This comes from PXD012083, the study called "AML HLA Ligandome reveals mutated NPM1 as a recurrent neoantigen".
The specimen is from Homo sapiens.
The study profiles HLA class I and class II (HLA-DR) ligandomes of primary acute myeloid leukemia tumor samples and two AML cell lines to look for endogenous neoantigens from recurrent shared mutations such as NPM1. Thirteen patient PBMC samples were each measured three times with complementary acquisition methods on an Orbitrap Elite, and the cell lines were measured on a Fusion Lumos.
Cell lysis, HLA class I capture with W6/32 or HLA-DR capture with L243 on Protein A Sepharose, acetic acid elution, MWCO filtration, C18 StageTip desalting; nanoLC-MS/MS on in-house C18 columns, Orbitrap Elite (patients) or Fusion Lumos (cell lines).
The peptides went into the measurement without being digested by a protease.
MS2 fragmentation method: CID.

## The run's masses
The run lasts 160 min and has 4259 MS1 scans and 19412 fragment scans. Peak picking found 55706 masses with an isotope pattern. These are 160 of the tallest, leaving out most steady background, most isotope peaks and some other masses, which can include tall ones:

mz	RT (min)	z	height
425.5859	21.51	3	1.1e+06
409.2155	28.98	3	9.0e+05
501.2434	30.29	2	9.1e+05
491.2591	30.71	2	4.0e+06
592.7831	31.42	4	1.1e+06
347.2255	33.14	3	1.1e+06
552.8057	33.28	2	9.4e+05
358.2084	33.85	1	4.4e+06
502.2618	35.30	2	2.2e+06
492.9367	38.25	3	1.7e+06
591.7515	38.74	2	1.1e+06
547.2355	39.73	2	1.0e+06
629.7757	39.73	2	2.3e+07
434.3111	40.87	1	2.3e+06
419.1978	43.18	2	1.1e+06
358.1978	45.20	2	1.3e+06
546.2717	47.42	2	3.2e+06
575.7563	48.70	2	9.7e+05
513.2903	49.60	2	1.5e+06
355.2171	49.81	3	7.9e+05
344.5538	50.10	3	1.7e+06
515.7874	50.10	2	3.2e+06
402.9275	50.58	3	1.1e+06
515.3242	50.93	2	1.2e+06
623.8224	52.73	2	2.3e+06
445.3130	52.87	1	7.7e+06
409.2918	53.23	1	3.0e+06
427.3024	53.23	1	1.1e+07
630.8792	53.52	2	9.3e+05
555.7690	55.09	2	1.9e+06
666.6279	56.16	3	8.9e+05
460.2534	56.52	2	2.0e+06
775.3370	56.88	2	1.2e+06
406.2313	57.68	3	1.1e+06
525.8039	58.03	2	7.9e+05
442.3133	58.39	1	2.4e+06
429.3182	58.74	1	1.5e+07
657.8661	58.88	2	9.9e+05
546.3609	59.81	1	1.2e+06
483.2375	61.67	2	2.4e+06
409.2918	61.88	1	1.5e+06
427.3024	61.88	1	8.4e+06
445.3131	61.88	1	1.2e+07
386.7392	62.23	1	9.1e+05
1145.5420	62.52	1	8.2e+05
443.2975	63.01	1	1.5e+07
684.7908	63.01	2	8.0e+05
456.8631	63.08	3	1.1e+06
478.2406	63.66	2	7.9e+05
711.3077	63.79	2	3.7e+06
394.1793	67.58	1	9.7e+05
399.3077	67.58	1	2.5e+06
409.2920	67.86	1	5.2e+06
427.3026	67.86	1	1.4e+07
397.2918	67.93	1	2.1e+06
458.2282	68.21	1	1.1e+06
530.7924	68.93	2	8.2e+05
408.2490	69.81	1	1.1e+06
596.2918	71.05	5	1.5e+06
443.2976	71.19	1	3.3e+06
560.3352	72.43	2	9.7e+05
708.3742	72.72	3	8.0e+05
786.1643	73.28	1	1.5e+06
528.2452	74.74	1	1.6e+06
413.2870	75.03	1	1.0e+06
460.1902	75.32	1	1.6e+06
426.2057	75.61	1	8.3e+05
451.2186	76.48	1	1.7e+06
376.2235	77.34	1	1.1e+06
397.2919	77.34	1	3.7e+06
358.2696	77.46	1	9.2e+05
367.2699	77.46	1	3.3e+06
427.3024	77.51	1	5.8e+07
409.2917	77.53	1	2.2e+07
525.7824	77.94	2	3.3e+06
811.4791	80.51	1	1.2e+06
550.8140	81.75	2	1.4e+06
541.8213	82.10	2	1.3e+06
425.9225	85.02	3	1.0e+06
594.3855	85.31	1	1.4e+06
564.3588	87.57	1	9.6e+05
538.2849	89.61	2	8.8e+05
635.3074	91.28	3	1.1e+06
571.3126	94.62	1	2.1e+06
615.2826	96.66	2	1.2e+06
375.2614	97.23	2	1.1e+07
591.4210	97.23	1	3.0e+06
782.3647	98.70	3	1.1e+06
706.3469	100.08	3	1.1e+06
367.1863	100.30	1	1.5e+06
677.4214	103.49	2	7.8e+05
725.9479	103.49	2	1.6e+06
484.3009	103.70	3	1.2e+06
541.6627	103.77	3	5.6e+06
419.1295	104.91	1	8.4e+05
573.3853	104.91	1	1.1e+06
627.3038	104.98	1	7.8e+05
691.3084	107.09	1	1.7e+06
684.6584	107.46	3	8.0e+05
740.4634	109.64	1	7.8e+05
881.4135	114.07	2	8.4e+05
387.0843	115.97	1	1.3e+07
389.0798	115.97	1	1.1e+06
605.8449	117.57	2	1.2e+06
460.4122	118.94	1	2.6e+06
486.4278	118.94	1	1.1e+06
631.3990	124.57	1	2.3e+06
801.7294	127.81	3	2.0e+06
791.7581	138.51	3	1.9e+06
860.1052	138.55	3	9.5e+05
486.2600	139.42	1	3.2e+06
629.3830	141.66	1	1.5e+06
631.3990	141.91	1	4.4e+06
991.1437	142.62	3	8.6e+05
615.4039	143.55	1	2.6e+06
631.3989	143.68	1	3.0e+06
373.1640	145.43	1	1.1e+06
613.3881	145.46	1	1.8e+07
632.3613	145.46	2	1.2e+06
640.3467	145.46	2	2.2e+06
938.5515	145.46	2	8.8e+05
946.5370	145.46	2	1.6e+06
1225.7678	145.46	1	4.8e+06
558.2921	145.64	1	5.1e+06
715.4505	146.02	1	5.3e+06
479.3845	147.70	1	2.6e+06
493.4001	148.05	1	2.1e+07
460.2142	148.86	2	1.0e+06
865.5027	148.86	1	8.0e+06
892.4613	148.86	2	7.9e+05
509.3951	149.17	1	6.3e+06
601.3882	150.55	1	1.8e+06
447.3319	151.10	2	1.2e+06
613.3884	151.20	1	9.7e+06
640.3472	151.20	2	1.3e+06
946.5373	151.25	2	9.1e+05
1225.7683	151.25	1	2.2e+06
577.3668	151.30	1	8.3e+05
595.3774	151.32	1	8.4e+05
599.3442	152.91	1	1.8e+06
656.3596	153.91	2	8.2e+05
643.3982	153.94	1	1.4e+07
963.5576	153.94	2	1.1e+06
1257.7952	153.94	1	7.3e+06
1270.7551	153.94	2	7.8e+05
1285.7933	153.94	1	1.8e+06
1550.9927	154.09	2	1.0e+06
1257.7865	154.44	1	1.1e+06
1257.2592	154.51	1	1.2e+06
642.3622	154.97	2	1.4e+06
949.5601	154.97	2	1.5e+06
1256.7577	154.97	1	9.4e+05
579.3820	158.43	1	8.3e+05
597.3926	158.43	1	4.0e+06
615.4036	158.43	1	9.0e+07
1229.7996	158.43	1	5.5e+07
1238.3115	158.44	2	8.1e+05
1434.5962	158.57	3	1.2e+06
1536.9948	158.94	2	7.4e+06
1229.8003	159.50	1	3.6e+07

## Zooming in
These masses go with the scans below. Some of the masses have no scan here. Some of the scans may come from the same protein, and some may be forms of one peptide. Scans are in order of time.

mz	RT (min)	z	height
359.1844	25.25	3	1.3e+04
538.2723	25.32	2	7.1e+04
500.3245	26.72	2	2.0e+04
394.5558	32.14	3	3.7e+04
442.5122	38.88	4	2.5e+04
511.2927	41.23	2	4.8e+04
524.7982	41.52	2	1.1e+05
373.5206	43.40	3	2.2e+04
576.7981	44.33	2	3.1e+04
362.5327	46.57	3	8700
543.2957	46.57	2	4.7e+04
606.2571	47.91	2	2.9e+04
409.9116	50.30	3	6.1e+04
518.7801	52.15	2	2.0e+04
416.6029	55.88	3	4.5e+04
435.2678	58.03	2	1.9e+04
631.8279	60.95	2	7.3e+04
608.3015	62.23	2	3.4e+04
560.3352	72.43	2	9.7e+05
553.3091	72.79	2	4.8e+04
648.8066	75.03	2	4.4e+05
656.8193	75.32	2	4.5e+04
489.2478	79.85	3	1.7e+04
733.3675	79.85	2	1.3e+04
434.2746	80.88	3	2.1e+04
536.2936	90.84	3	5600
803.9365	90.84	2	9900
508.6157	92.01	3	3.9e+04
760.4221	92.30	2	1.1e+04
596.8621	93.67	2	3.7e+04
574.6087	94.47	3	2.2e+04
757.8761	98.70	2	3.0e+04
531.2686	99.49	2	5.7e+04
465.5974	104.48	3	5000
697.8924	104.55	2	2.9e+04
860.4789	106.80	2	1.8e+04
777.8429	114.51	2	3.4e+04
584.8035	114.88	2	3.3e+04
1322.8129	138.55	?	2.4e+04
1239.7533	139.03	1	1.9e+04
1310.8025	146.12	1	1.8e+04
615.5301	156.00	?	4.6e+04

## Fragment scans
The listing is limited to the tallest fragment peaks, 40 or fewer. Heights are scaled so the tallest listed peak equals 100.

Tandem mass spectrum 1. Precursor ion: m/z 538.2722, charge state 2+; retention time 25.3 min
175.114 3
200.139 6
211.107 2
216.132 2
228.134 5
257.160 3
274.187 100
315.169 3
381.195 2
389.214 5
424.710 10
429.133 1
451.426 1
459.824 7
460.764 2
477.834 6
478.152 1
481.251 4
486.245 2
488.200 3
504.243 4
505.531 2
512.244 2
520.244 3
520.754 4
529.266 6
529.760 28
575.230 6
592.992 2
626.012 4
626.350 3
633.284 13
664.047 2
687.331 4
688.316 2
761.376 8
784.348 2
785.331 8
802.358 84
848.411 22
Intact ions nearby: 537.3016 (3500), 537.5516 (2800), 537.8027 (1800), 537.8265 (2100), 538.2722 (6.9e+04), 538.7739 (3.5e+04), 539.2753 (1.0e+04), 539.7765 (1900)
Assignment: NLSKEDDVR
Confidence in the match: 99%
Other candidates: none
Labelled peaks: 274.19 -> y_2 | 389.21 -> y_3 | 504.24 -> y_4 | 633.28 -> y_5 | 761.38 -> y_6 | 381.20 -> y_6++ | 848.41 -> y_7 | 424.71 -> y_7++ | 481.25 -> y_8++ | 228.13 -> b_2 | 315.17 -> b_3 | 687.33 -> b_6 | 802.36 -> b_7 | 257.16 -> y_2-NH3 | 211.11 -> b_2-NH3 | 784.35 -> b_7-H2O | 785.33 -> b_7-NH3 | 200.14 -> a_2 | 529.27 -> p-H2O++ | 529.76 -> p-NH3++ | 488.20 -> KEDD internal

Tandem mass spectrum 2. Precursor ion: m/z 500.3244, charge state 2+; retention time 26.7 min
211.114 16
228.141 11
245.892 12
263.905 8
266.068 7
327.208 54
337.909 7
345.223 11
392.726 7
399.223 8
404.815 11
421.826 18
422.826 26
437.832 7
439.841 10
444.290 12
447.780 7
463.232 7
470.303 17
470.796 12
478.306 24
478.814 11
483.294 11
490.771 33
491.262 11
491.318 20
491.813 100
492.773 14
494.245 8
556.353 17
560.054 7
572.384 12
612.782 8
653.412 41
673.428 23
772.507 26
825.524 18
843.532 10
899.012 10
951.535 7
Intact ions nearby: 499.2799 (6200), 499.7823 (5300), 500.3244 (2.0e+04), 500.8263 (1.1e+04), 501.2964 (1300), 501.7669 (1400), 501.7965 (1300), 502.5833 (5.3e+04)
Assignment: ARVTKVLGR
Confidence in the match: 99%
Other candidates: none
Labelled peaks: 345.22 -> y_3 | 444.29 -> y_4 | 572.38 -> y_5 | 673.43 -> y_6 | 772.51 -> y_7 | 228.14 -> b_2 | 327.21 -> b_3 | 556.35 -> b_5 | 825.52 -> b_8 | 211.11 -> b_2-NH3 | 491.32 -> p-H2O++ | 491.81 -> p-NH3++

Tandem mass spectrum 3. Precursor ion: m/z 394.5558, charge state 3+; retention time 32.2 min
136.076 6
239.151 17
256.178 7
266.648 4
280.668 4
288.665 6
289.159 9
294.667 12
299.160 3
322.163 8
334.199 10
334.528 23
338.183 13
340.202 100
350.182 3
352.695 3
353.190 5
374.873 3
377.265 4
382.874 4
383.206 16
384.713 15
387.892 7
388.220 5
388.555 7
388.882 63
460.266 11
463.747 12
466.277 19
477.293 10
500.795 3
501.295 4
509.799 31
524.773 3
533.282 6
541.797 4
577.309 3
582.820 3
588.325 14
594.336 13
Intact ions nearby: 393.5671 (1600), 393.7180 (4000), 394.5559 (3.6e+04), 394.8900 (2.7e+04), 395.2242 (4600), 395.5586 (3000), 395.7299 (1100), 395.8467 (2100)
Assignment: VRFGQQKRY
Confidence in the match: 99%
Other candidates: none
Labelled peaks: 338.18 -> y_2 | 466.28 -> y_3 | 594.34 -> y_4 | 463.75 -> y_7++ | 541.80 -> y_8++ | 256.18 -> b_2 | 460.27 -> b_4 | 588.33 -> b_5 | 294.67 -> b_5++ | 500.80 -> b_8++ | 577.31 -> y_4-NH3 | 289.16 -> y_4-NH3++ | 353.19 -> y_5-NH3++ | 533.28 -> y_8-NH3++ | 239.15 -> b_2-NH3 | 350.18 -> b_6-NH3++ | 388.56 -> p-H2O+++ | 388.88 -> p-NH3+++ | 136.08 -> Y immonium

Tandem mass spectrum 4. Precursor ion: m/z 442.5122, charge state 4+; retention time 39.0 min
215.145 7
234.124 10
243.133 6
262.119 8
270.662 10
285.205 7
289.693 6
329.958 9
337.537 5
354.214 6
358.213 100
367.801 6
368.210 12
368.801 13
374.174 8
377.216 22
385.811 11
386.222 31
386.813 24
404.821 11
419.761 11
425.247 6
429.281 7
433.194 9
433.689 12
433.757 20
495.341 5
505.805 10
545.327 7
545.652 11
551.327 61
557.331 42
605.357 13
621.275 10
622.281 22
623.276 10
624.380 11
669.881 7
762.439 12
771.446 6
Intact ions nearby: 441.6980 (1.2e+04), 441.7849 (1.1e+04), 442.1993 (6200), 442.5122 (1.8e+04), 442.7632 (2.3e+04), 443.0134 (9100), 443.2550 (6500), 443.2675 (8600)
Assignment: (-17.03)-QYVVRKPLNKEGKKP
Confidence in the match: 90%
Other candidates: none
Labelled peaks: 429.28 -> y_4 | 215.15 -> y_4++ | 505.81 -> y_9++ | 337.54 -> y_9+++ | 374.17 -> b_3 | 605.36 -> b_10++ | 669.88 -> b_11++ | 762.44 -> b_13++ | 551.33 -> b_14+++ | 270.66 -> y_5-H2O++ | 495.34 -> RKPL internal

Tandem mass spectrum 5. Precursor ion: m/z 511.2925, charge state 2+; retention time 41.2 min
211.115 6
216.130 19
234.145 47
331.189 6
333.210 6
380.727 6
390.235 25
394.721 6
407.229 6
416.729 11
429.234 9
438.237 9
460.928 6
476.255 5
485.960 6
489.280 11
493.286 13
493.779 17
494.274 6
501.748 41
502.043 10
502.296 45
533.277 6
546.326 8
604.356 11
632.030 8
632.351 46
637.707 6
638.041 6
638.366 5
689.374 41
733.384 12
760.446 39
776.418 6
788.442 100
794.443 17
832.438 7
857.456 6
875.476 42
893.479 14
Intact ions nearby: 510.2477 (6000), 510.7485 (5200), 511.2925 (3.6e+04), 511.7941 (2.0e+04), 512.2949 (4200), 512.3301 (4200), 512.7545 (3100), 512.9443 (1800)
Assignment: ARFTGVGVSK
Confidence in the match: 99%
Other candidates: none
Labelled peaks: 234.15 -> y_2 | 333.21 -> y_3 | 390.24 -> y_4 | 546.33 -> y_6 | 794.44 -> y_8 | 476.26 -> b_4 | 533.28 -> b_5 | 632.35 -> b_6 | 689.37 -> b_7 | 788.44 -> b_8 | 394.72 -> b_8++ | 875.48 -> b_9 | 438.24 -> b_9++ | 216.13 -> y_2-H2O | 776.42 -> y_8-H2O | 857.46 -> b_9-H2O | 429.23 -> b_9-H2O++ | 604.36 -> a_6 | 760.45 -> a_8 | 502.30 -> p-H2O++

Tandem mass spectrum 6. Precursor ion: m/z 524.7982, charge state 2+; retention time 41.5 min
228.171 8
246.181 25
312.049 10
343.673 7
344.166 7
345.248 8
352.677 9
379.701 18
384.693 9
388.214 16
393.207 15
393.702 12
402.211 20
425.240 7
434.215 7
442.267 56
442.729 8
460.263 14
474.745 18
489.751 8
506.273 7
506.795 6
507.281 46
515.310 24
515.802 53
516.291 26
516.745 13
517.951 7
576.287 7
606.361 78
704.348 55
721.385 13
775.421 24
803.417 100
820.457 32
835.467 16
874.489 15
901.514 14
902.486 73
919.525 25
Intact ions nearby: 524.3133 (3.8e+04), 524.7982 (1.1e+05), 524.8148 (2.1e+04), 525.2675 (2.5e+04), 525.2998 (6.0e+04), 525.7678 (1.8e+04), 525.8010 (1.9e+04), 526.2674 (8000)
Assignment: GRGTFGQVVK
Confidence in the match: 70%
Other candidates: GRTFNQVVK - 30%
Labelled peaks under the best match: 246.18 -> y_2 | 345.25 -> y_3 | 835.47 -> y_8 | 576.29 -> b_6 | 704.35 -> b_7 | 352.68 -> b_7++ | 803.42 -> b_8 | 402.21 -> b_8++ | 902.49 -> b_9 | 343.67 -> b_7-H2O++ | 344.17 -> b_7-NH3++ | 393.21 -> b_8-H2O++ | 393.70 -> b_8-NH3++ | 775.42 -> a_8 | 874.49 -> a_9 | 516.29 -> p-NH3++
Likely interfering peptide: KVVDPFSKK (2+, m/z 524.31): 228.17 -> b_2 | 442.27 -> b_4 | 606.36 -> y_5 | 721.39 -> y_6 | 820.46 -> y_7 | 901.51 -> b_8 | 919.53 -> y_8

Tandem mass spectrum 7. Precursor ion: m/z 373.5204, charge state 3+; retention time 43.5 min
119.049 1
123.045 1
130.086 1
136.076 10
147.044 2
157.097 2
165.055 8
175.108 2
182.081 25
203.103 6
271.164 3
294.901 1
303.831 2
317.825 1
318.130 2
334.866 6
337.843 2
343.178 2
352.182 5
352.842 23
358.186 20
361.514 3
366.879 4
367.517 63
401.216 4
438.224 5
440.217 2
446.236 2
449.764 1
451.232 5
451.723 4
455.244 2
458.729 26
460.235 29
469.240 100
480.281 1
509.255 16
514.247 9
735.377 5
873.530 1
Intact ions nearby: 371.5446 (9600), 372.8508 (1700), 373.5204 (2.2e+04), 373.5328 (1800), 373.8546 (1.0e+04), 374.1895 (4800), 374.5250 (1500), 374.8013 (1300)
Assignment: TTDKRTSFY
Confidence in the match: 99%
Other candidates: none
Labelled peaks: 182.08 -> y_1 | 401.22 -> y_6++ | 458.73 -> y_7++ | 509.26 -> y_8++ | 203.10 -> b_2 | 318.13 -> b_3 | 469.24 -> b_8++ | 460.24 -> b_8-H2O++ | 175.11 -> a_2 | 367.52 -> p-H2O+++ | 136.08 -> Y immonium

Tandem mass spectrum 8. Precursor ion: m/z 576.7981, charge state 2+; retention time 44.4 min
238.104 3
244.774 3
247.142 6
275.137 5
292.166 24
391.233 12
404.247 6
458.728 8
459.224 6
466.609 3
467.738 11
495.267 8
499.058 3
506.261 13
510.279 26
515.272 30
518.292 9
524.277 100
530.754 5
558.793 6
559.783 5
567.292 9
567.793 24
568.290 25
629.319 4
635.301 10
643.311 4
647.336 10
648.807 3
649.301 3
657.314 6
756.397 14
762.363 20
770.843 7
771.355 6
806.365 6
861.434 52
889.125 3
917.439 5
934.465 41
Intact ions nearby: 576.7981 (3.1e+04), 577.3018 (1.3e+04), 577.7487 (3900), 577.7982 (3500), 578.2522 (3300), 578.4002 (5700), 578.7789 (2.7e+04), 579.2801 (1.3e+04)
Assignment: YKVDENGKIS
Confidence in the match: 99%
Other candidates: none
Labelled peaks: 404.25 -> y_4 | 518.29 -> y_5 | 647.34 -> y_6 | 762.36 -> y_7 | 861.43 -> y_8 | 495.27 -> y_9++ | 292.17 -> b_2 | 391.23 -> b_3 | 506.26 -> b_4 | 635.30 -> b_5 | 806.37 -> b_7 | 934.47 -> b_8 | 467.74 -> b_8++ | 524.28 -> b_9++ | 629.32 -> y_6-H2O | 275.14 -> b_2-NH3 | 917.44 -> b_8-NH3 | 458.73 -> b_8-H2O++ | 459.22 -> b_8-NH3++ | 515.27 -> b_9-H2O++ | 567.79 -> p-H2O++ | 568.29 -> p-NH3++

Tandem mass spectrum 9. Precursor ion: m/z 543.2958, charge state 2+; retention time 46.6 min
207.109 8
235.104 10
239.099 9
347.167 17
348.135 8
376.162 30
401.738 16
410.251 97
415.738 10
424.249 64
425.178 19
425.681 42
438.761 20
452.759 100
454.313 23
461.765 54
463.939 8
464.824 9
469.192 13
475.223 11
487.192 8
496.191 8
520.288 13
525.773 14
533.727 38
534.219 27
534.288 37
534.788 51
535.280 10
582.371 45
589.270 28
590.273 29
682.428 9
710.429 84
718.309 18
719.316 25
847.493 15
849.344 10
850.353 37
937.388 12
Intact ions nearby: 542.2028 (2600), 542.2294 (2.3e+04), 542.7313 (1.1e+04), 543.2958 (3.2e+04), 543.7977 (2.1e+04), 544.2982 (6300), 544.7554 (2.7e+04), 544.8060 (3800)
Assignment: ARILQQHGY
Confidence in the match: 99%
Other candidates: none
Labelled peaks: 239.10 -> y_2 | 376.16 -> y_3 | 454.31 -> b_4 | 582.37 -> b_5 | 710.43 -> b_6 | 847.49 -> b_7 | 424.25 -> b_7++ | 452.76 -> b_8++ | 487.19 -> y_4-NH3 | 415.74 -> b_7-NH3++ | 534.29 -> p-H2O++ | 534.79 -> p-NH3++

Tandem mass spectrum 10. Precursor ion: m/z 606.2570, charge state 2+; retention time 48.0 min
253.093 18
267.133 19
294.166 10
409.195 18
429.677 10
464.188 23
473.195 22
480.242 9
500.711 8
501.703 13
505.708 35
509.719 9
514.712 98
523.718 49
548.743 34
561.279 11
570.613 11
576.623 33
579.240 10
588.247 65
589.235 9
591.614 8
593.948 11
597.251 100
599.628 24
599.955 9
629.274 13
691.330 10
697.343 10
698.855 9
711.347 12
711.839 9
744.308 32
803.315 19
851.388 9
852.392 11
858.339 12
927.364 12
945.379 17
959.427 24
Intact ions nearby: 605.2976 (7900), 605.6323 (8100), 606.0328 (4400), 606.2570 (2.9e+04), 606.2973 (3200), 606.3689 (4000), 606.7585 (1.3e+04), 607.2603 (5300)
Assignment: DHRYGDGGSTF
Confidence in the match: 99%
Other candidates: none
Labelled peaks: 267.13 -> y_2 | 803.32 -> y_8 | 959.43 -> y_9 | 548.74 -> y_10++ | 253.09 -> b_2 | 409.20 -> b_3 | 629.27 -> b_5 | 744.31 -> b_6 | 858.34 -> b_8 | 429.68 -> b_8++ | 945.38 -> b_9 | 473.20 -> b_9++ | 523.72 -> b_10++ | 927.36 -> b_9-H2O | 464.19 -> b_9-H2O++ | 514.71 -> b_10-H2O++ | 597.25 -> p-H2O++ | 294.17 -> HR internal

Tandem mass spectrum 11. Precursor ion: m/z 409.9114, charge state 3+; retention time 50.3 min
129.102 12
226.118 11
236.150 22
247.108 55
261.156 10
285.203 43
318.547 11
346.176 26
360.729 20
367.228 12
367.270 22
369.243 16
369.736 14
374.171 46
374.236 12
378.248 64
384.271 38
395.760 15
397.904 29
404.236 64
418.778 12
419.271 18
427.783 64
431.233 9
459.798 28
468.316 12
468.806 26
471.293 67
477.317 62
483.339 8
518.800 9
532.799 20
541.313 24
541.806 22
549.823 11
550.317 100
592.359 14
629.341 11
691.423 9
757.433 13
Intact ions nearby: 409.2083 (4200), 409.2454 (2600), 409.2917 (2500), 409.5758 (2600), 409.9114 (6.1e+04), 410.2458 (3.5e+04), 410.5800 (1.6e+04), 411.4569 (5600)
Assignment: (-17.03)-QYVVRKPLNK
Confidence in the match: 99%
Other candidates: none
Labelled peaks: 261.16 -> y_2 | 374.24 -> y_3 | 471.29 -> y_4 | 236.15 -> y_4++ | 378.25 -> y_6++ | 427.78 -> y_7++ | 477.32 -> y_8++ | 318.55 -> y_8+++ | 374.17 -> b_3 | 629.34 -> b_5 | 757.43 -> b_6 | 541.31 -> b_9++ | 129.10 -> y_1-H2O | 369.74 -> y_6-NH3++ | 419.27 -> y_7-NH3++ | 468.81 -> y_8-NH3++ | 532.80 -> b_9-NH3++ | 247.11 -> a_2 | 346.18 -> a_3 | 404.24 -> p-NH3+++ | 285.20 -> RK internal | 384.27 -> VRK internal | 483.34 -> VVRK internal

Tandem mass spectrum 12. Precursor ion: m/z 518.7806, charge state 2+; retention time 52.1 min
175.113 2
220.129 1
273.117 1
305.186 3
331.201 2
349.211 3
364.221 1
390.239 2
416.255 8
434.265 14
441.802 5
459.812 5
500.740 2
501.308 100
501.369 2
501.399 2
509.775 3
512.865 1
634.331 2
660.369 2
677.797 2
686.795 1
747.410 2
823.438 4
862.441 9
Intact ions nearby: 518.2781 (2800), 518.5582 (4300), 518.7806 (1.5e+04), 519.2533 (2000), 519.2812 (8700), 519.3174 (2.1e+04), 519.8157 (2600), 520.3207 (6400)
Assignment: GRYGSIIDR
Confidence in the match: 90%
Other candidates: none
Labelled peaks: 660.37 -> y_6 | 823.44 -> y_7 | 634.33 -> b_6 | 747.41 -> b_7 | 862.44 -> b_8 | 273.12 -> y_2-NH3 | 509.78 -> p-H2O++

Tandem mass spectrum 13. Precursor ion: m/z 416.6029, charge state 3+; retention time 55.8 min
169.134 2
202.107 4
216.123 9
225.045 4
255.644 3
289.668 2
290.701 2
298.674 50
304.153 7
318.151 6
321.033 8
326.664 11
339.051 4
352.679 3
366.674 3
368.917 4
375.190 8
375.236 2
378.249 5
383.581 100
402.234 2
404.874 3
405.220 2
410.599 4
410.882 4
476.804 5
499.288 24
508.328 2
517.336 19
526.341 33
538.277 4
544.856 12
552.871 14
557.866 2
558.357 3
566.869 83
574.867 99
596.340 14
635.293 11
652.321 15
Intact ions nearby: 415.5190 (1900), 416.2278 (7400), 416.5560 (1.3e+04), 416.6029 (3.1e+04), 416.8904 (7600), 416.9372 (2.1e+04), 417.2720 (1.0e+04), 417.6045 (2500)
Assignment: VPVKRPRVTVP
Confidence in the match: 99%
Other candidates: none
Labelled peaks: 476.80 -> y_8++ | 526.34 -> y_9++ | 574.87 -> y_10++ | 383.58 -> y_10+++ | 290.70 -> b_5++ | 517.34 -> b_9++ | 566.87 -> b_10++ | 508.33 -> b_9-H2O++ | 557.87 -> b_10-H2O++ | 558.36 -> b_10-NH3++ | 169.13 -> a_2 | 410.60 -> p-H2O+++

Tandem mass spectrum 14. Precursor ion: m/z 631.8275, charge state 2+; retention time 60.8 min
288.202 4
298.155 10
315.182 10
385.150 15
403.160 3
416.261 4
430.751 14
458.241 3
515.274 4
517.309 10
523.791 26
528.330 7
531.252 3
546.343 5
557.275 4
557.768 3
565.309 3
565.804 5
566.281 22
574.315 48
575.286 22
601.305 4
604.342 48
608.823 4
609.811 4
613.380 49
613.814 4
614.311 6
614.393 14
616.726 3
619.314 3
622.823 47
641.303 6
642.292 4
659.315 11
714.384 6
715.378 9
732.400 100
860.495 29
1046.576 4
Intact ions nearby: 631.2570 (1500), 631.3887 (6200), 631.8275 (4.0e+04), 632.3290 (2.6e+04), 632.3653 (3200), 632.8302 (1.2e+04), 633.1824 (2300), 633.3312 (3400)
Assignment: DTWKQSTQRL
Confidence in the match: 99%
Other candidates: none
Labelled peaks: 288.20 -> y_2 | 416.26 -> y_3 | 517.31 -> y_4 | 604.34 -> y_5 | 732.40 -> y_6 | 860.50 -> y_7 | 430.75 -> y_7++ | 1046.58 -> y_8 | 523.79 -> y_8++ | 574.32 -> y_9++ | 403.16 -> b_3 | 531.25 -> b_4 | 659.32 -> b_5 | 566.28 -> b_9++ | 714.38 -> y_6-H2O | 715.38 -> y_6-NH3 | 515.27 -> y_8-NH3++ | 565.31 -> y_9-H2O++ | 565.80 -> y_9-NH3++ | 385.15 -> b_3-H2O | 641.30 -> b_5-H2O | 642.29 -> b_5-NH3 | 557.28 -> b_9-H2O++ | 557.77 -> b_9-NH3++ | 622.82 -> p-H2O++ | 315.18 -> WK internal

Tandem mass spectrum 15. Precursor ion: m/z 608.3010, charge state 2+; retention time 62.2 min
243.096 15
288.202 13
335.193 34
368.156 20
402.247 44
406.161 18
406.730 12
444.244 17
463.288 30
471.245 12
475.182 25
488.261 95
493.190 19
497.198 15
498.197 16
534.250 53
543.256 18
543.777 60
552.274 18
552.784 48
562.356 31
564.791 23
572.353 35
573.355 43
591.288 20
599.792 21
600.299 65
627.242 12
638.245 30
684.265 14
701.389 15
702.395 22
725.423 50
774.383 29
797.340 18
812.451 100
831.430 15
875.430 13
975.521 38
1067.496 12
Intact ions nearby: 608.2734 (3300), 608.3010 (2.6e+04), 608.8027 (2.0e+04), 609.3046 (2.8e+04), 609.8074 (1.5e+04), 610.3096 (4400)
Assignment: EQQEEGINRL
Confidence in the match: 98%
Other candidates: none
Labelled peaks: 288.20 -> y_2 | 402.25 -> y_3 | 572.35 -> y_5 | 701.39 -> y_6 | 543.78 -> y_9++ | 471.25 -> y_8-NH3++ | 368.16 -> b_3-H2O | 497.20 -> b_4-H2O | 797.34 -> b_7-NH3 | 1067.50 -> b_9-NH3 | 534.25 -> b_9-NH3++ | 599.79 -> p-NH3++

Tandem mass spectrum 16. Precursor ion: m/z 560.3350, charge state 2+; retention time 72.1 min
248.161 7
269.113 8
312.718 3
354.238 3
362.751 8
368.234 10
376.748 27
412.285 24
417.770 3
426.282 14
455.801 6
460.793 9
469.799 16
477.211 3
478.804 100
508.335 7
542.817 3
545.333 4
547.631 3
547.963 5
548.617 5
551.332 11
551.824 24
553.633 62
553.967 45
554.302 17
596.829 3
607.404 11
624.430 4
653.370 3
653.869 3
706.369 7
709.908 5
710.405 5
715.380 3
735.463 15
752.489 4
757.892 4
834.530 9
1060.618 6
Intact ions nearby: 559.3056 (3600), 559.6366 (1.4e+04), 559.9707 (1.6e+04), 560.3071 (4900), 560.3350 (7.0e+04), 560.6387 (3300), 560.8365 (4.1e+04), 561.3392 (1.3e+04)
Assignment: RRVLVQVSY
Confidence in the match: 99%
Other candidates: none
Labelled peaks: 269.11 -> y_2 | 624.43 -> b_5 | 312.72 -> b_5++ | 752.49 -> b_6 | 376.75 -> b_6++ | 426.28 -> b_7++ | 469.80 -> b_8++ | 508.34 -> b_4-NH3 | 607.40 -> b_5-NH3 | 735.46 -> b_6-NH3 | 368.23 -> b_6-NH3++ | 834.53 -> b_7-NH3 | 417.77 -> b_7-NH3++ | 460.79 -> b_8-H2O++ | 551.33 -> p-H2O++ | 551.82 -> p-NH3++

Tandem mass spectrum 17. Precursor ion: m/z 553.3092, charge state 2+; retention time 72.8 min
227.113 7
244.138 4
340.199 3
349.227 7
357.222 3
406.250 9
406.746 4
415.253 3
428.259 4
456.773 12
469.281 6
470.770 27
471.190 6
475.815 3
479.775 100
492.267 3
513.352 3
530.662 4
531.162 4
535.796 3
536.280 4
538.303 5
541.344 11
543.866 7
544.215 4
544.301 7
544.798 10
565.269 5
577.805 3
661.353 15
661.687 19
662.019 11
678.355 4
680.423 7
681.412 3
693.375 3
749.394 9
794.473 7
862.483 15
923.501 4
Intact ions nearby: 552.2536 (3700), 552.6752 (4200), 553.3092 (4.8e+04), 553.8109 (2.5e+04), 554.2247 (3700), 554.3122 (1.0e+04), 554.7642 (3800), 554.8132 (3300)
Assignment: SRLAIRNEF
Confidence in the match: 99%
Other candidates: none
Labelled peaks: 565.27 -> y_4 | 678.36 -> y_5 | 749.39 -> y_6 | 862.48 -> y_7 | 244.14 -> b_2 | 357.22 -> b_3 | 428.26 -> b_4 | 541.34 -> b_5 | 349.23 -> b_6++ | 406.25 -> b_7++ | 470.77 -> b_8++ | 227.11 -> b_2-NH3 | 340.20 -> b_3-NH3 | 680.42 -> b_6-NH3 | 794.47 -> b_7-NH3 | 923.50 -> b_8-NH3 | 513.35 -> a_5 | 544.30 -> p-H2O++ | 544.80 -> p-NH3++

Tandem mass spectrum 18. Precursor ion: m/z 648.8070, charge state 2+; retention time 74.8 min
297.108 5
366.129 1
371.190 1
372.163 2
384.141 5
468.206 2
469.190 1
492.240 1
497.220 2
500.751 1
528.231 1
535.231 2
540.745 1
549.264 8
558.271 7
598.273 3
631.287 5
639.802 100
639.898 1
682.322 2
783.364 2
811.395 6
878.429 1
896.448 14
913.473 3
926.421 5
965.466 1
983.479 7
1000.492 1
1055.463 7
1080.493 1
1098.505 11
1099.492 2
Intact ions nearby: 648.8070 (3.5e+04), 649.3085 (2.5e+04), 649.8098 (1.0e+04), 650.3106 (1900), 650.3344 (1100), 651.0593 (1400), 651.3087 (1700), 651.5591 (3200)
Assignment: QLEDGRTLSDY
Confidence in the match: 99%
Other candidates: none
Labelled peaks: 297.11 -> y_2 | 384.14 -> y_3 | 497.22 -> y_4 | 598.27 -> y_5 | 811.40 -> y_7 | 926.42 -> y_8 | 1055.46 -> y_9 | 528.23 -> y_9++ | 371.19 -> b_3 | 913.47 -> b_8 | 1000.49 -> b_9 | 500.75 -> b_9++ | 558.27 -> b_10++ | 366.13 -> y_3-H2O | 468.21 -> b_4-H2O | 469.19 -> b_4-NH3 | 682.32 -> b_6-NH3 | 783.36 -> b_7-NH3 | 896.45 -> b_8-NH3 | 983.48 -> b_9-NH3 | 492.24 -> b_9-NH3++ | 1098.51 -> b_10-NH3 | 549.26 -> b_10-H2O++ | 639.80 -> p-H2O++

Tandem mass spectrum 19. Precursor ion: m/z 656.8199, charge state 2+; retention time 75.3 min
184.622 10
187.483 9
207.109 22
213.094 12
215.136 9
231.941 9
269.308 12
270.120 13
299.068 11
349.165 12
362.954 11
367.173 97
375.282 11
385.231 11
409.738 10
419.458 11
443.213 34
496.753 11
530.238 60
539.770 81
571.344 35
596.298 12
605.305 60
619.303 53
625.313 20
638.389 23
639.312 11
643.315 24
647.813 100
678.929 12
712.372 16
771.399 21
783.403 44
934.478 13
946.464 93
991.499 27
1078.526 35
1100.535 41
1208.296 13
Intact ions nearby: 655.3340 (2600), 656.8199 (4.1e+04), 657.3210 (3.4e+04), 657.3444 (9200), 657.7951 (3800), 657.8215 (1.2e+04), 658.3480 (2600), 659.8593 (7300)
Assignment: SFSGYKIYPGHG
Confidence in the match: 99%
Other candidates: none
Labelled peaks: 213.09 -> y_2 | 270.12 -> y_3 | 367.17 -> y_4 | 530.24 -> y_5 | 643.32 -> y_6 | 934.48 -> y_8 | 991.50 -> y_9 | 1078.53 -> y_10 | 539.77 -> y_10++ | 783.40 -> b_7 | 946.46 -> b_8 | 1100.54 -> b_10 | 619.30 -> b_11++ | 207.11 -> a_2 | 647.81 -> p-H2O++

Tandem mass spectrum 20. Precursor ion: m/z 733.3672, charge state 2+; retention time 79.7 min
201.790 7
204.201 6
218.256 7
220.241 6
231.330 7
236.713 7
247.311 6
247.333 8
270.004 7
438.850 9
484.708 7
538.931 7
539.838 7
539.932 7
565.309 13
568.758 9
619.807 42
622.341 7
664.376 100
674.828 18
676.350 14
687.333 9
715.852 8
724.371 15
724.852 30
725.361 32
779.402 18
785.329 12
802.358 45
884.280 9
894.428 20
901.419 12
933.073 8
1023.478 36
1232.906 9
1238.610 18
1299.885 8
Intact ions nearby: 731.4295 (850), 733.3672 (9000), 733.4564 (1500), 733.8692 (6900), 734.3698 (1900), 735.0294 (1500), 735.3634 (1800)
Compared with scan 1, the neutral mass is about 390.19 Da heavier. The peaks in common include scan 1's b_6 and b_7. Shifted by that mass: scan 1's y_2 to 664.38 (y_5 here), y_3 to 779.40 (y_6 here), y_4 to 894.43 (y_7 here), y_5 to 1023.48 (y_8 here), y_7 to 1238.61 (y_10 here).
Assignment: NLSKEDDVRQYV
Confidence in the match: 99%
Other candidates: none
Labelled peaks: 565.31 -> y_4 | 664.38 -> y_5 | 779.40 -> y_6 | 894.43 -> y_7 | 1023.48 -> y_8 | 1238.61 -> y_10 | 619.81 -> y_10++ | 676.35 -> y_11++ | 687.33 -> b_6 | 802.36 -> b_7 | 901.42 -> b_8 | 674.83 -> b_11++ | 785.33 -> b_7-NH3 | 724.37 -> p-H2O++ | 724.85 -> p-NH3++

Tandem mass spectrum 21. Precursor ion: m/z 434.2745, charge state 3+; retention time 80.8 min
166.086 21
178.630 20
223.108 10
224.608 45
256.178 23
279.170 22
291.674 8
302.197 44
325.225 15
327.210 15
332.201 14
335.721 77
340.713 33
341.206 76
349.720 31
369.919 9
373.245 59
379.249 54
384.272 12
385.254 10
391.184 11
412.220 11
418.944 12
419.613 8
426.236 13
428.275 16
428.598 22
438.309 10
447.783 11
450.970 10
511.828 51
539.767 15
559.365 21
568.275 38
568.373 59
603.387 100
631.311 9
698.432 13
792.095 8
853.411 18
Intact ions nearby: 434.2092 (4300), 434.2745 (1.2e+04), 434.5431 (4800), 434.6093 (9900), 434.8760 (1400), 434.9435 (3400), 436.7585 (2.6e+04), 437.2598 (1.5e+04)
Assignment: RVKTNVPVKLF
Confidence in the match: 99%
Other candidates: none
Labelled peaks: 166.09 -> y_1 | 279.17 -> y_2 | 603.39 -> y_5 | 302.20 -> y_5++ | 256.18 -> b_2 | 384.27 -> b_3 | 698.43 -> b_6 | 349.72 -> b_6++ | 447.78 -> b_8++ | 511.83 -> b_9++ | 568.37 -> b_10++ | 291.67 -> b_5-NH3++ | 340.71 -> b_6-H2O++ | 341.21 -> b_6-NH3++ | 559.37 -> b_10-H2O++ | 428.28 -> p-H2O+++ | 428.60 -> p-NH3+++ | 325.23 -> PVK internal | 412.22 -> TNVP internal | 438.31 -> PVKL internal

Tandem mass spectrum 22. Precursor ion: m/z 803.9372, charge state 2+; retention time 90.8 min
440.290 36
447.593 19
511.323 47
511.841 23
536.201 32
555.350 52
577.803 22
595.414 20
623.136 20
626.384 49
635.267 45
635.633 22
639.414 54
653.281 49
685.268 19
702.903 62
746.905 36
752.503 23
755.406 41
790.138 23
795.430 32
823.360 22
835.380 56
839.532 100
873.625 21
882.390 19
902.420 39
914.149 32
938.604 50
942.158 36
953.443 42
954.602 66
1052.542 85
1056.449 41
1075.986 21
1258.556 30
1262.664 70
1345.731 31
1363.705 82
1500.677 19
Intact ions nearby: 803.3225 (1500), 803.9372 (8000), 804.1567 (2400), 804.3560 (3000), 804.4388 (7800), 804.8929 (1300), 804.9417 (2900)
Assignment: SDTSYVSLKAPLTKP
Confidence in the match: 90%
Other candidates: none
Labelled peaks: 555.35 -> y_5 | 626.38 -> y_6 | 954.60 -> y_9 | 702.90 -> y_13++ | 653.28 -> b_6 | 1052.54 -> b_10 | 1262.66 -> b_12 | 1363.71 -> b_13 | 440.29 -> y_4-H2O | 536.20 -> b_5-H2O | 635.27 -> b_6-H2O | 835.38 -> b_8-H2O | 795.43 -> p-NH3++

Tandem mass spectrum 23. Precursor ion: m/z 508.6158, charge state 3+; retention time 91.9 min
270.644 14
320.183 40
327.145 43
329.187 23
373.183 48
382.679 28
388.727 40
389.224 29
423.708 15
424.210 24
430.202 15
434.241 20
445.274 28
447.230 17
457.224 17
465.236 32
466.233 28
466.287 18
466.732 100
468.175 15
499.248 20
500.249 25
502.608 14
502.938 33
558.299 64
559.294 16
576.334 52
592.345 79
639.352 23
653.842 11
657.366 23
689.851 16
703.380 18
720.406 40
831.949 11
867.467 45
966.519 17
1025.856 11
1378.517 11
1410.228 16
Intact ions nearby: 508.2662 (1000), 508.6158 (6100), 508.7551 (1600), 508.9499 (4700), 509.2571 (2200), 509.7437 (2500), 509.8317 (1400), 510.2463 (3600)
Assignment: RTDGKVFQFLNAK
Confidence in the match: 99%
Other candidates: none
Labelled peaks: 445.27 -> y_4 | 592.35 -> y_5 | 720.41 -> y_6 | 867.47 -> y_7 | 434.24 -> y_7++ | 576.33 -> y_10++ | 373.18 -> b_3 | 430.20 -> b_4 | 558.30 -> b_5 | 657.37 -> b_6 | 329.19 -> b_6++ | 653.84 -> b_11++ | 703.38 -> y_6-NH3 | 270.64 -> b_5-H2O++ | 639.35 -> b_6-H2O | 320.18 -> b_6-H2O++ | 502.61 -> p-H2O+++ | 502.94 -> p-NH3+++

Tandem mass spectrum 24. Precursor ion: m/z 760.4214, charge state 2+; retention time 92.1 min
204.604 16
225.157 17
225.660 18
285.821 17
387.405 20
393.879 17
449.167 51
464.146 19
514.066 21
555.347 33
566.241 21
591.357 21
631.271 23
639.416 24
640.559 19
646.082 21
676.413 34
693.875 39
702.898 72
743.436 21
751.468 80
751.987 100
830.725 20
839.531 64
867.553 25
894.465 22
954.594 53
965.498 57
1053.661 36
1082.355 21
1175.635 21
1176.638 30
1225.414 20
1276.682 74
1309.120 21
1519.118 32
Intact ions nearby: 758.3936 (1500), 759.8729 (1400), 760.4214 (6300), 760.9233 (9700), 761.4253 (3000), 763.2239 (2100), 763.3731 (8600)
Compared with scan 22, this peptide measures about 87.03 Da lighter. Shared peaks include scan 22's y_5 and y_9. Shifted by that mass: scan 22's b_6 to 566.24 (b_5 here), b_10 to 965.50 (b_9 here), b_12 to 1175.64 (b_11 here), b_13 to 1276.68 (b_12 here).
Assignment: DTSYVSLKAPLTKP
Confidence in the match: 99%
Other candidates: none
Labelled peaks: 555.35 -> y_5 | 867.55 -> y_8 | 954.59 -> y_9 | 1053.66 -> y_10 | 566.24 -> b_5 | 894.47 -> b_8 | 965.50 -> b_9 | 1175.64 -> b_11 | 1276.68 -> b_12 | 702.90 -> b_13++ | 449.17 -> b_4-H2O | 693.88 -> b_13-H2O++ | 1176.64 -> b_11 isotope

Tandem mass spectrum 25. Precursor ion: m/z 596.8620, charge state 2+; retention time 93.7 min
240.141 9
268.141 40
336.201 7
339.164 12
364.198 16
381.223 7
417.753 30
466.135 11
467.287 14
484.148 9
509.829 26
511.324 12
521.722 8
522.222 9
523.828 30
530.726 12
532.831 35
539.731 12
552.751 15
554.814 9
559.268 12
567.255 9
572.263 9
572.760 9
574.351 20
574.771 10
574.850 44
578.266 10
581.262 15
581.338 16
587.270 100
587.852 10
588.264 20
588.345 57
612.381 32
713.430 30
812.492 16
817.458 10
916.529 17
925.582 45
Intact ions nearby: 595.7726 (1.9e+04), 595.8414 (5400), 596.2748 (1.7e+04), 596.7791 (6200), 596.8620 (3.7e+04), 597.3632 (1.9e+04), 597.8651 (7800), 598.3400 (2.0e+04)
Assignment: (-17.03)-QRLVTPRVLQ
Confidence in the match: 99%
Other candidates: none
Labelled peaks: 612.38 -> y_5 | 713.43 -> y_6 | 812.49 -> y_7 | 925.58 -> y_8 | 268.14 -> b_2 | 381.22 -> b_3 | 581.34 -> b_5 | 417.75 -> b_7++ | 467.29 -> b_8++ | 523.83 -> b_9++ | 532.83 -> y_9-NH3++ | 364.20 -> b_3-NH3 | 817.46 -> b_7-NH3 | 916.53 -> b_8-NH3 | 240.14 -> a_2 | 587.85 -> p-H2O++ | 588.35 -> p-NH3++

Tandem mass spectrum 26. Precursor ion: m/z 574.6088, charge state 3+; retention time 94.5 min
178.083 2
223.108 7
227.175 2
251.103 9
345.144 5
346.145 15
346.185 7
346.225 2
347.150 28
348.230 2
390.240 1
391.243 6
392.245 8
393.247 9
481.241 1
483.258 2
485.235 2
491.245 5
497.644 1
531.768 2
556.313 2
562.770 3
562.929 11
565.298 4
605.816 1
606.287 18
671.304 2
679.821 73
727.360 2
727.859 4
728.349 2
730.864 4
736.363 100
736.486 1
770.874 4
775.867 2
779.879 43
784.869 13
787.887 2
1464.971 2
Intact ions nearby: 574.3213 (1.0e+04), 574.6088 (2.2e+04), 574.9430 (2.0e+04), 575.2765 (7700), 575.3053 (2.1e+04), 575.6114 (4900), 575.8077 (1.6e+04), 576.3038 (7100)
Assignment: YSIFSYATKRQDNE
Confidence in the match: 99%
Other candidates: none
Labelled peaks: 481.24 -> y_8++ | 562.77 -> y_9++ | 606.29 -> y_10++ | 679.82 -> y_11++ | 736.36 -> y_12++ | 491.25 -> y_12+++ | 779.88 -> y_13++ | 251.10 -> b_2 | 730.86 -> b_12++ | 787.89 -> b_13++ | 671.30 -> y_11-NH3++ | 727.36 -> y_12-H2O++ | 770.87 -> y_13-H2O++ | 223.11 -> a_2

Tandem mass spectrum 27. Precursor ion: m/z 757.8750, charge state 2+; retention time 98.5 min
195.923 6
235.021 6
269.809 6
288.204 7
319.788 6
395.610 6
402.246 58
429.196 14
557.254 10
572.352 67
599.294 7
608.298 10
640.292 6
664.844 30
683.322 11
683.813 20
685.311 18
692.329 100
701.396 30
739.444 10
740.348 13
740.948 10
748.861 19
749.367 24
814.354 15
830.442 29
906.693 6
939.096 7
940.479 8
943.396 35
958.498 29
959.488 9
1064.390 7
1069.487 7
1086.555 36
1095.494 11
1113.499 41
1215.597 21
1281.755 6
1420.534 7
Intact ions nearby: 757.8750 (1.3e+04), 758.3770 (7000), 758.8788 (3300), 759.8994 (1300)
Relative to scan 15, this peptide measures about 299.15 Da heavier. The peaks in common include scan 15's y_2, y_3, y_5 and y_6.
Assignment: DALEQQEEGINRL
Confidence in the match: 99%
Other candidates: none
Labelled peaks: 288.20 -> y_2 | 402.25 -> y_3 | 572.35 -> y_5 | 701.40 -> y_6 | 830.44 -> y_7 | 958.50 -> y_8 | 1086.56 -> y_9 | 1215.60 -> y_10 | 608.30 -> y_10++ | 664.84 -> y_11++ | 429.20 -> b_4 | 557.25 -> b_5 | 685.31 -> b_6 | 814.35 -> b_7 | 943.40 -> b_8 | 1113.50 -> b_10 | 692.33 -> b_12++ | 940.48 -> y_8-H2O | 599.29 -> y_10-H2O++ | 1095.49 -> b_10-H2O | 683.32 -> b_12-H2O++ | 683.81 -> b_12-NH3++ | 748.86 -> p-H2O++ | 749.37 -> p-NH3++

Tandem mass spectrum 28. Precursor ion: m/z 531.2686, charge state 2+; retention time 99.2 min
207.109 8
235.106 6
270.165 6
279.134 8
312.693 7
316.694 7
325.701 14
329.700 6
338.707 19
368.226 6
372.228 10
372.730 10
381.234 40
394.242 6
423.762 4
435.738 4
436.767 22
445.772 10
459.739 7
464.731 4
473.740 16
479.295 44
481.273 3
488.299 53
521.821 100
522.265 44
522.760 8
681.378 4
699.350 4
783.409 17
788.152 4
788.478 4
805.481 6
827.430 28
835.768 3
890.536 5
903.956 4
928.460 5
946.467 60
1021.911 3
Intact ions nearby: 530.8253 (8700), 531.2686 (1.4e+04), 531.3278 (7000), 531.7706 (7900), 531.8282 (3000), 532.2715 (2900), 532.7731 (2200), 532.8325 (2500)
Against scan 19, the neutral mass is about 251.10 Da lighter. Recurring here: that scan's b_7 and b_8. Shifted by that mass: that scan's y_5 to 279.13 (y_2 here), y_10 to 827.43 (y_7 here).
Assignment: SFSGYKIYP
Confidence in the match: 80%
Other candidates: none
Labelled peaks: 279.13 -> y_2 | 827.43 -> y_7 | 235.11 -> b_2 | 783.41 -> b_7 | 946.47 -> b_8 | 473.74 -> b_8++ | 928.46 -> b_8-H2O | 464.73 -> b_8-H2O++ | 207.11 -> a_2 | 522.27 -> p-H2O++ | 522.76 -> p-NH3++

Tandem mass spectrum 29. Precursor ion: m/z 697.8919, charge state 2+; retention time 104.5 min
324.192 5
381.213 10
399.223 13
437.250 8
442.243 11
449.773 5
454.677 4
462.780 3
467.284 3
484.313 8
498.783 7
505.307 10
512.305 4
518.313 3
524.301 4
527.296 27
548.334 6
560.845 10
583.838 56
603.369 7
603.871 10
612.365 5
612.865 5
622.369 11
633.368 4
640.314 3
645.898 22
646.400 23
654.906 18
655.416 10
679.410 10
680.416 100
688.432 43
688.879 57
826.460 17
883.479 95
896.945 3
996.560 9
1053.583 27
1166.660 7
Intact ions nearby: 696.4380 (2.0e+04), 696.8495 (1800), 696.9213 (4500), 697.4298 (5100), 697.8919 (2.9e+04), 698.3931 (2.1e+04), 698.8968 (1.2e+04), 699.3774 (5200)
Assignment: EVIGIGGFGKVYR
Confidence in the match: 99%
Other candidates: none
Labelled peaks: 437.25 -> y_3 | 622.37 -> y_5 | 826.46 -> y_7 | 883.48 -> y_8 | 442.24 -> y_8++ | 996.56 -> y_9 | 498.78 -> y_9++ | 1053.58 -> y_10 | 527.30 -> y_10++ | 1166.66 -> y_11 | 583.84 -> y_11++ | 633.37 -> y_12++ | 399.22 -> b_4 | 512.31 -> b_5 | 324.19 -> b_3-H2O | 381.21 -> b_4-H2O | 484.31 -> a_5 | 688.88 -> p-H2O++

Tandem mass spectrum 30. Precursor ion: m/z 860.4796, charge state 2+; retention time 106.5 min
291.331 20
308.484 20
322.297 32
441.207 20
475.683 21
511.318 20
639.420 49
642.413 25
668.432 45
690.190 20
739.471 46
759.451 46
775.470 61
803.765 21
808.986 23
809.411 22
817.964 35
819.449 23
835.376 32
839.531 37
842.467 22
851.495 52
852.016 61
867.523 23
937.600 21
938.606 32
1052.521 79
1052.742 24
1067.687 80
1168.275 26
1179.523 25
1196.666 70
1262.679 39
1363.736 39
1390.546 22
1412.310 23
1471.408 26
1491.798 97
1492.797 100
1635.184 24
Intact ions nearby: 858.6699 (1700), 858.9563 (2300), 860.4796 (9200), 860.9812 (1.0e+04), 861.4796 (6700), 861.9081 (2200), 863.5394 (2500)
Compared with scan 22, this peptide measures about 113.08 Da heavier. The peaks in common include that scan's b_10 and b_12. Shifted by that mass, divided by the ion's charge: scan 22's y_5 to 668.43 (y_6 here), y_6 to 739.47 (y_7 here), y_9 to 1067.69 (y_10 here), y_13++ to 759.45 (y_14++ here).
Assignment: SDTSYVSLKAPLTKPL
Confidence in the match: 90%
Other candidates: none
Labelled peaks: 668.43 -> y_6 | 739.47 -> y_7 | 1067.69 -> y_10 | 759.45 -> y_14++ | 1052.52 -> b_10 | 1262.68 -> b_12 | 1363.74 -> b_13 | 1491.80 -> b_14 | 835.38 -> b_8-H2O | 1492.80 -> b_14 isotope

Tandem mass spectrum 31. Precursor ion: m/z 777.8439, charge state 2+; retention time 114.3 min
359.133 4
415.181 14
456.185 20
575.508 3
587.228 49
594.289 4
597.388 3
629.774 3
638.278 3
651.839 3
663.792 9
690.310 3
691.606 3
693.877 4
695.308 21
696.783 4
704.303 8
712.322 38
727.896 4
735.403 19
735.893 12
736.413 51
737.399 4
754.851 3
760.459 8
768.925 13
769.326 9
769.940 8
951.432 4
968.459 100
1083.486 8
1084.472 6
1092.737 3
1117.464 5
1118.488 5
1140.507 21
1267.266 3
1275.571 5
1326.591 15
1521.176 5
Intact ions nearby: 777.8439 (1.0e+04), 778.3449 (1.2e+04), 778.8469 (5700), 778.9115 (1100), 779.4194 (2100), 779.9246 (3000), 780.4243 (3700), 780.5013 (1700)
Assignment: MPWGDPNYRSANF
Confidence in the match: 99%
Other candidates: none
Labelled peaks: 594.29 -> y_5 | 968.46 -> y_8 | 1083.49 -> y_9 | 1140.51 -> y_10 | 1326.59 -> y_11 | 663.79 -> y_11++ | 712.32 -> y_12++ | 415.18 -> b_3 | 587.23 -> b_5 | 1275.57 -> b_11 | 638.28 -> b_11++ | 695.31 -> b_12++ | 951.43 -> y_8-NH3 | 629.77 -> b_11-NH3++ | 769.33 -> p-NH3++ | 359.13 -> WGD internal | 456.19 -> PWGD internal

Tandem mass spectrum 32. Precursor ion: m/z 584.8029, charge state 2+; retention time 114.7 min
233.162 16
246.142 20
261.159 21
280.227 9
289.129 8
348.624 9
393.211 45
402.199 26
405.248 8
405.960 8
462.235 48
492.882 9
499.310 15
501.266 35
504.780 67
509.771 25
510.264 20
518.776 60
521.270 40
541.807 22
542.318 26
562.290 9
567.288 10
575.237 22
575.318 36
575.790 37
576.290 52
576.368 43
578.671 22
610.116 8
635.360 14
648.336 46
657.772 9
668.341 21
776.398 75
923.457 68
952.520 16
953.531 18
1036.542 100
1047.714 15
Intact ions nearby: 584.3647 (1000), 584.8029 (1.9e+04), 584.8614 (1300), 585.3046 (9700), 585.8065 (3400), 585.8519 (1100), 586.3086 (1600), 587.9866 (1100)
Assignment: TDGKVFQFLN
Confidence in the match: 99%
Other candidates: none
Labelled peaks: 246.14 -> y_2 | 393.21 -> y_3 | 521.27 -> y_4 | 668.34 -> y_5 | 952.52 -> y_8 | 402.20 -> b_4 | 501.27 -> b_5 | 648.34 -> b_6 | 776.40 -> b_7 | 923.46 -> b_8 | 462.24 -> b_8++ | 1036.54 -> b_9 | 518.78 -> b_9++ | 509.77 -> b_9-H2O++ | 510.26 -> b_9-NH3++ | 575.79 -> p-H2O++ | 576.29 -> p-NH3++ | 261.16 -> FL internal | 953.53 -> y_8 isotope

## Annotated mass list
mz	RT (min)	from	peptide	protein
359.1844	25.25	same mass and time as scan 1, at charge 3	NLSKEDDVR	RPS6
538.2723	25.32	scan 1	NLSKEDDVR	RPS6
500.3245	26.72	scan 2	ARVTKVLGR	RPS28
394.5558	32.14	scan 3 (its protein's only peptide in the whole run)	VRFGQQKRY	INTS3 (rests on one peptide)
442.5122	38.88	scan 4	(-17.03)-QYVVRKPLNKEGKKP	RPS6
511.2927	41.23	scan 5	ARFTGVGVSK	TLK2
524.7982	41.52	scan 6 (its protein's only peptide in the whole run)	GRGTFGQVVK (uncertain)	HIPK2 (or a close relative), if the peptide is right (rests on one peptide)
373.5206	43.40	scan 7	TTDKRTSFY	RASSF5
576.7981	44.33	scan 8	YKVDENGKIS	RPS27A
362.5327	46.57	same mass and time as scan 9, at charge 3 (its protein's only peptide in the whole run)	ARILQQHGY	ARSD (rests on one peptide)
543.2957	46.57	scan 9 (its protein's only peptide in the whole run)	ARILQQHGY	ARSD (rests on one peptide)
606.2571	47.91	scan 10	DHRYGDGGSTF	HNRNPH1
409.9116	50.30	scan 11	(-17.03)-QYVVRKPLNK	RPS6
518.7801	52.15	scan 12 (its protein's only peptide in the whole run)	GRYGSIIDR	RBM5 (rests on one peptide)
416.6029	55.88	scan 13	VPVKRPRVTVP	RALY
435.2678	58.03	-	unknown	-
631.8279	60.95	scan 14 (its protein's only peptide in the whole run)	DTWKQSTQRL	IGF2 (rests on one peptide)
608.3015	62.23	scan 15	EQQEEGINRL	ARL6IP5
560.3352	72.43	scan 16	RRVLVQVSY	MAT2A (or a close relative)
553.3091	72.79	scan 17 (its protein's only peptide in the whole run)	SRLAIRNEF	ARMC6 (rests on one peptide)
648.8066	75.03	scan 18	QLEDGRTLSDY	RPS27A (or a close relative)
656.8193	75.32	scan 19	SFSGYKIYPGHG	RPL24
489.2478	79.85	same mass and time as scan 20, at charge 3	NLSKEDDVRQYV	RPS6
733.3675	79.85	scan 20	NLSKEDDVRQYV	RPS6
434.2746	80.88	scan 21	RVKTNVPVKLF	RALY
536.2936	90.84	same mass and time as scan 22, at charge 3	SDTSYVSLKAPLTKP	CRP
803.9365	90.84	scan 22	SDTSYVSLKAPLTKP	CRP
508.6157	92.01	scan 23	RTDGKVFQFLNAK	RPL24
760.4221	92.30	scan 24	DTSYVSLKAPLTKP	CRP
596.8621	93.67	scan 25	(-17.03)-QRLVTPRVLQ	RPS6
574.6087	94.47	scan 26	YSIFSYATKRQDNE	CRP
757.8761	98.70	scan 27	DALEQQEEGINRL	ARL6IP5
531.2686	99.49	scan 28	SFSGYKIYP (uncertain)	RPL24, if the peptide is right
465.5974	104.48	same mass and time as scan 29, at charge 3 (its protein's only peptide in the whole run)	EVIGIGGFGKVYR	MAP3K11 (rests on one peptide)
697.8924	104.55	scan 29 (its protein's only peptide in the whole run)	EVIGIGGFGKVYR	MAP3K11 (rests on one peptide)
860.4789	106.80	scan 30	SDTSYVSLKAPLTKPL	CRP
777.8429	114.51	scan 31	MPWGDPNYRSANF	RNF114
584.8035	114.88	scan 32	TDGKVFQFLN	RPL24
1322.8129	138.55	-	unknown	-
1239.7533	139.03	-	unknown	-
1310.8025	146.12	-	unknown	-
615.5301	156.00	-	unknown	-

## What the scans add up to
- Scans 1, 4, 11, 20 and 25: 5 peptides of Small ribosomal subunit protein eS6 (RPS6, P62753). These scans cover residues 146-169 and 177-186 of its 249 residues.
- Scans 8 and 18: 2 peptides of Ubiquitin-ribosomal protein eS31 fusion protein (RPS27A, P62979). These scans cover residues 49-59 and 106-115 of its 156 residues. 1 of the peptides could also come from a close relative.
- Scans 13 and 21: 2 peptides of RNA-binding protein Raly (RALY, Q9UKM9). These scans cover residues 143-153 and 157-167 of its 306 residues.
- Scans 15 and 27: 2 peptides of PRA1 family protein 3 (ARL6IP5, O75915). These scans cover residues 167-179 of its 188 residues.
- Scans 19, 23 and 32: 3 peptides of Large ribosomal subunit protein eL24 (RPL24, P83731). These scans cover residues 7-18 and 23-35 of its 157 residues. Scan 28 may belong here too.
- Scans 22, 24, 26 and 30: 4 peptides of C-reactive protein (CRP, P02741). These scans cover residues 33-48 and 67-80 of its 224 residues.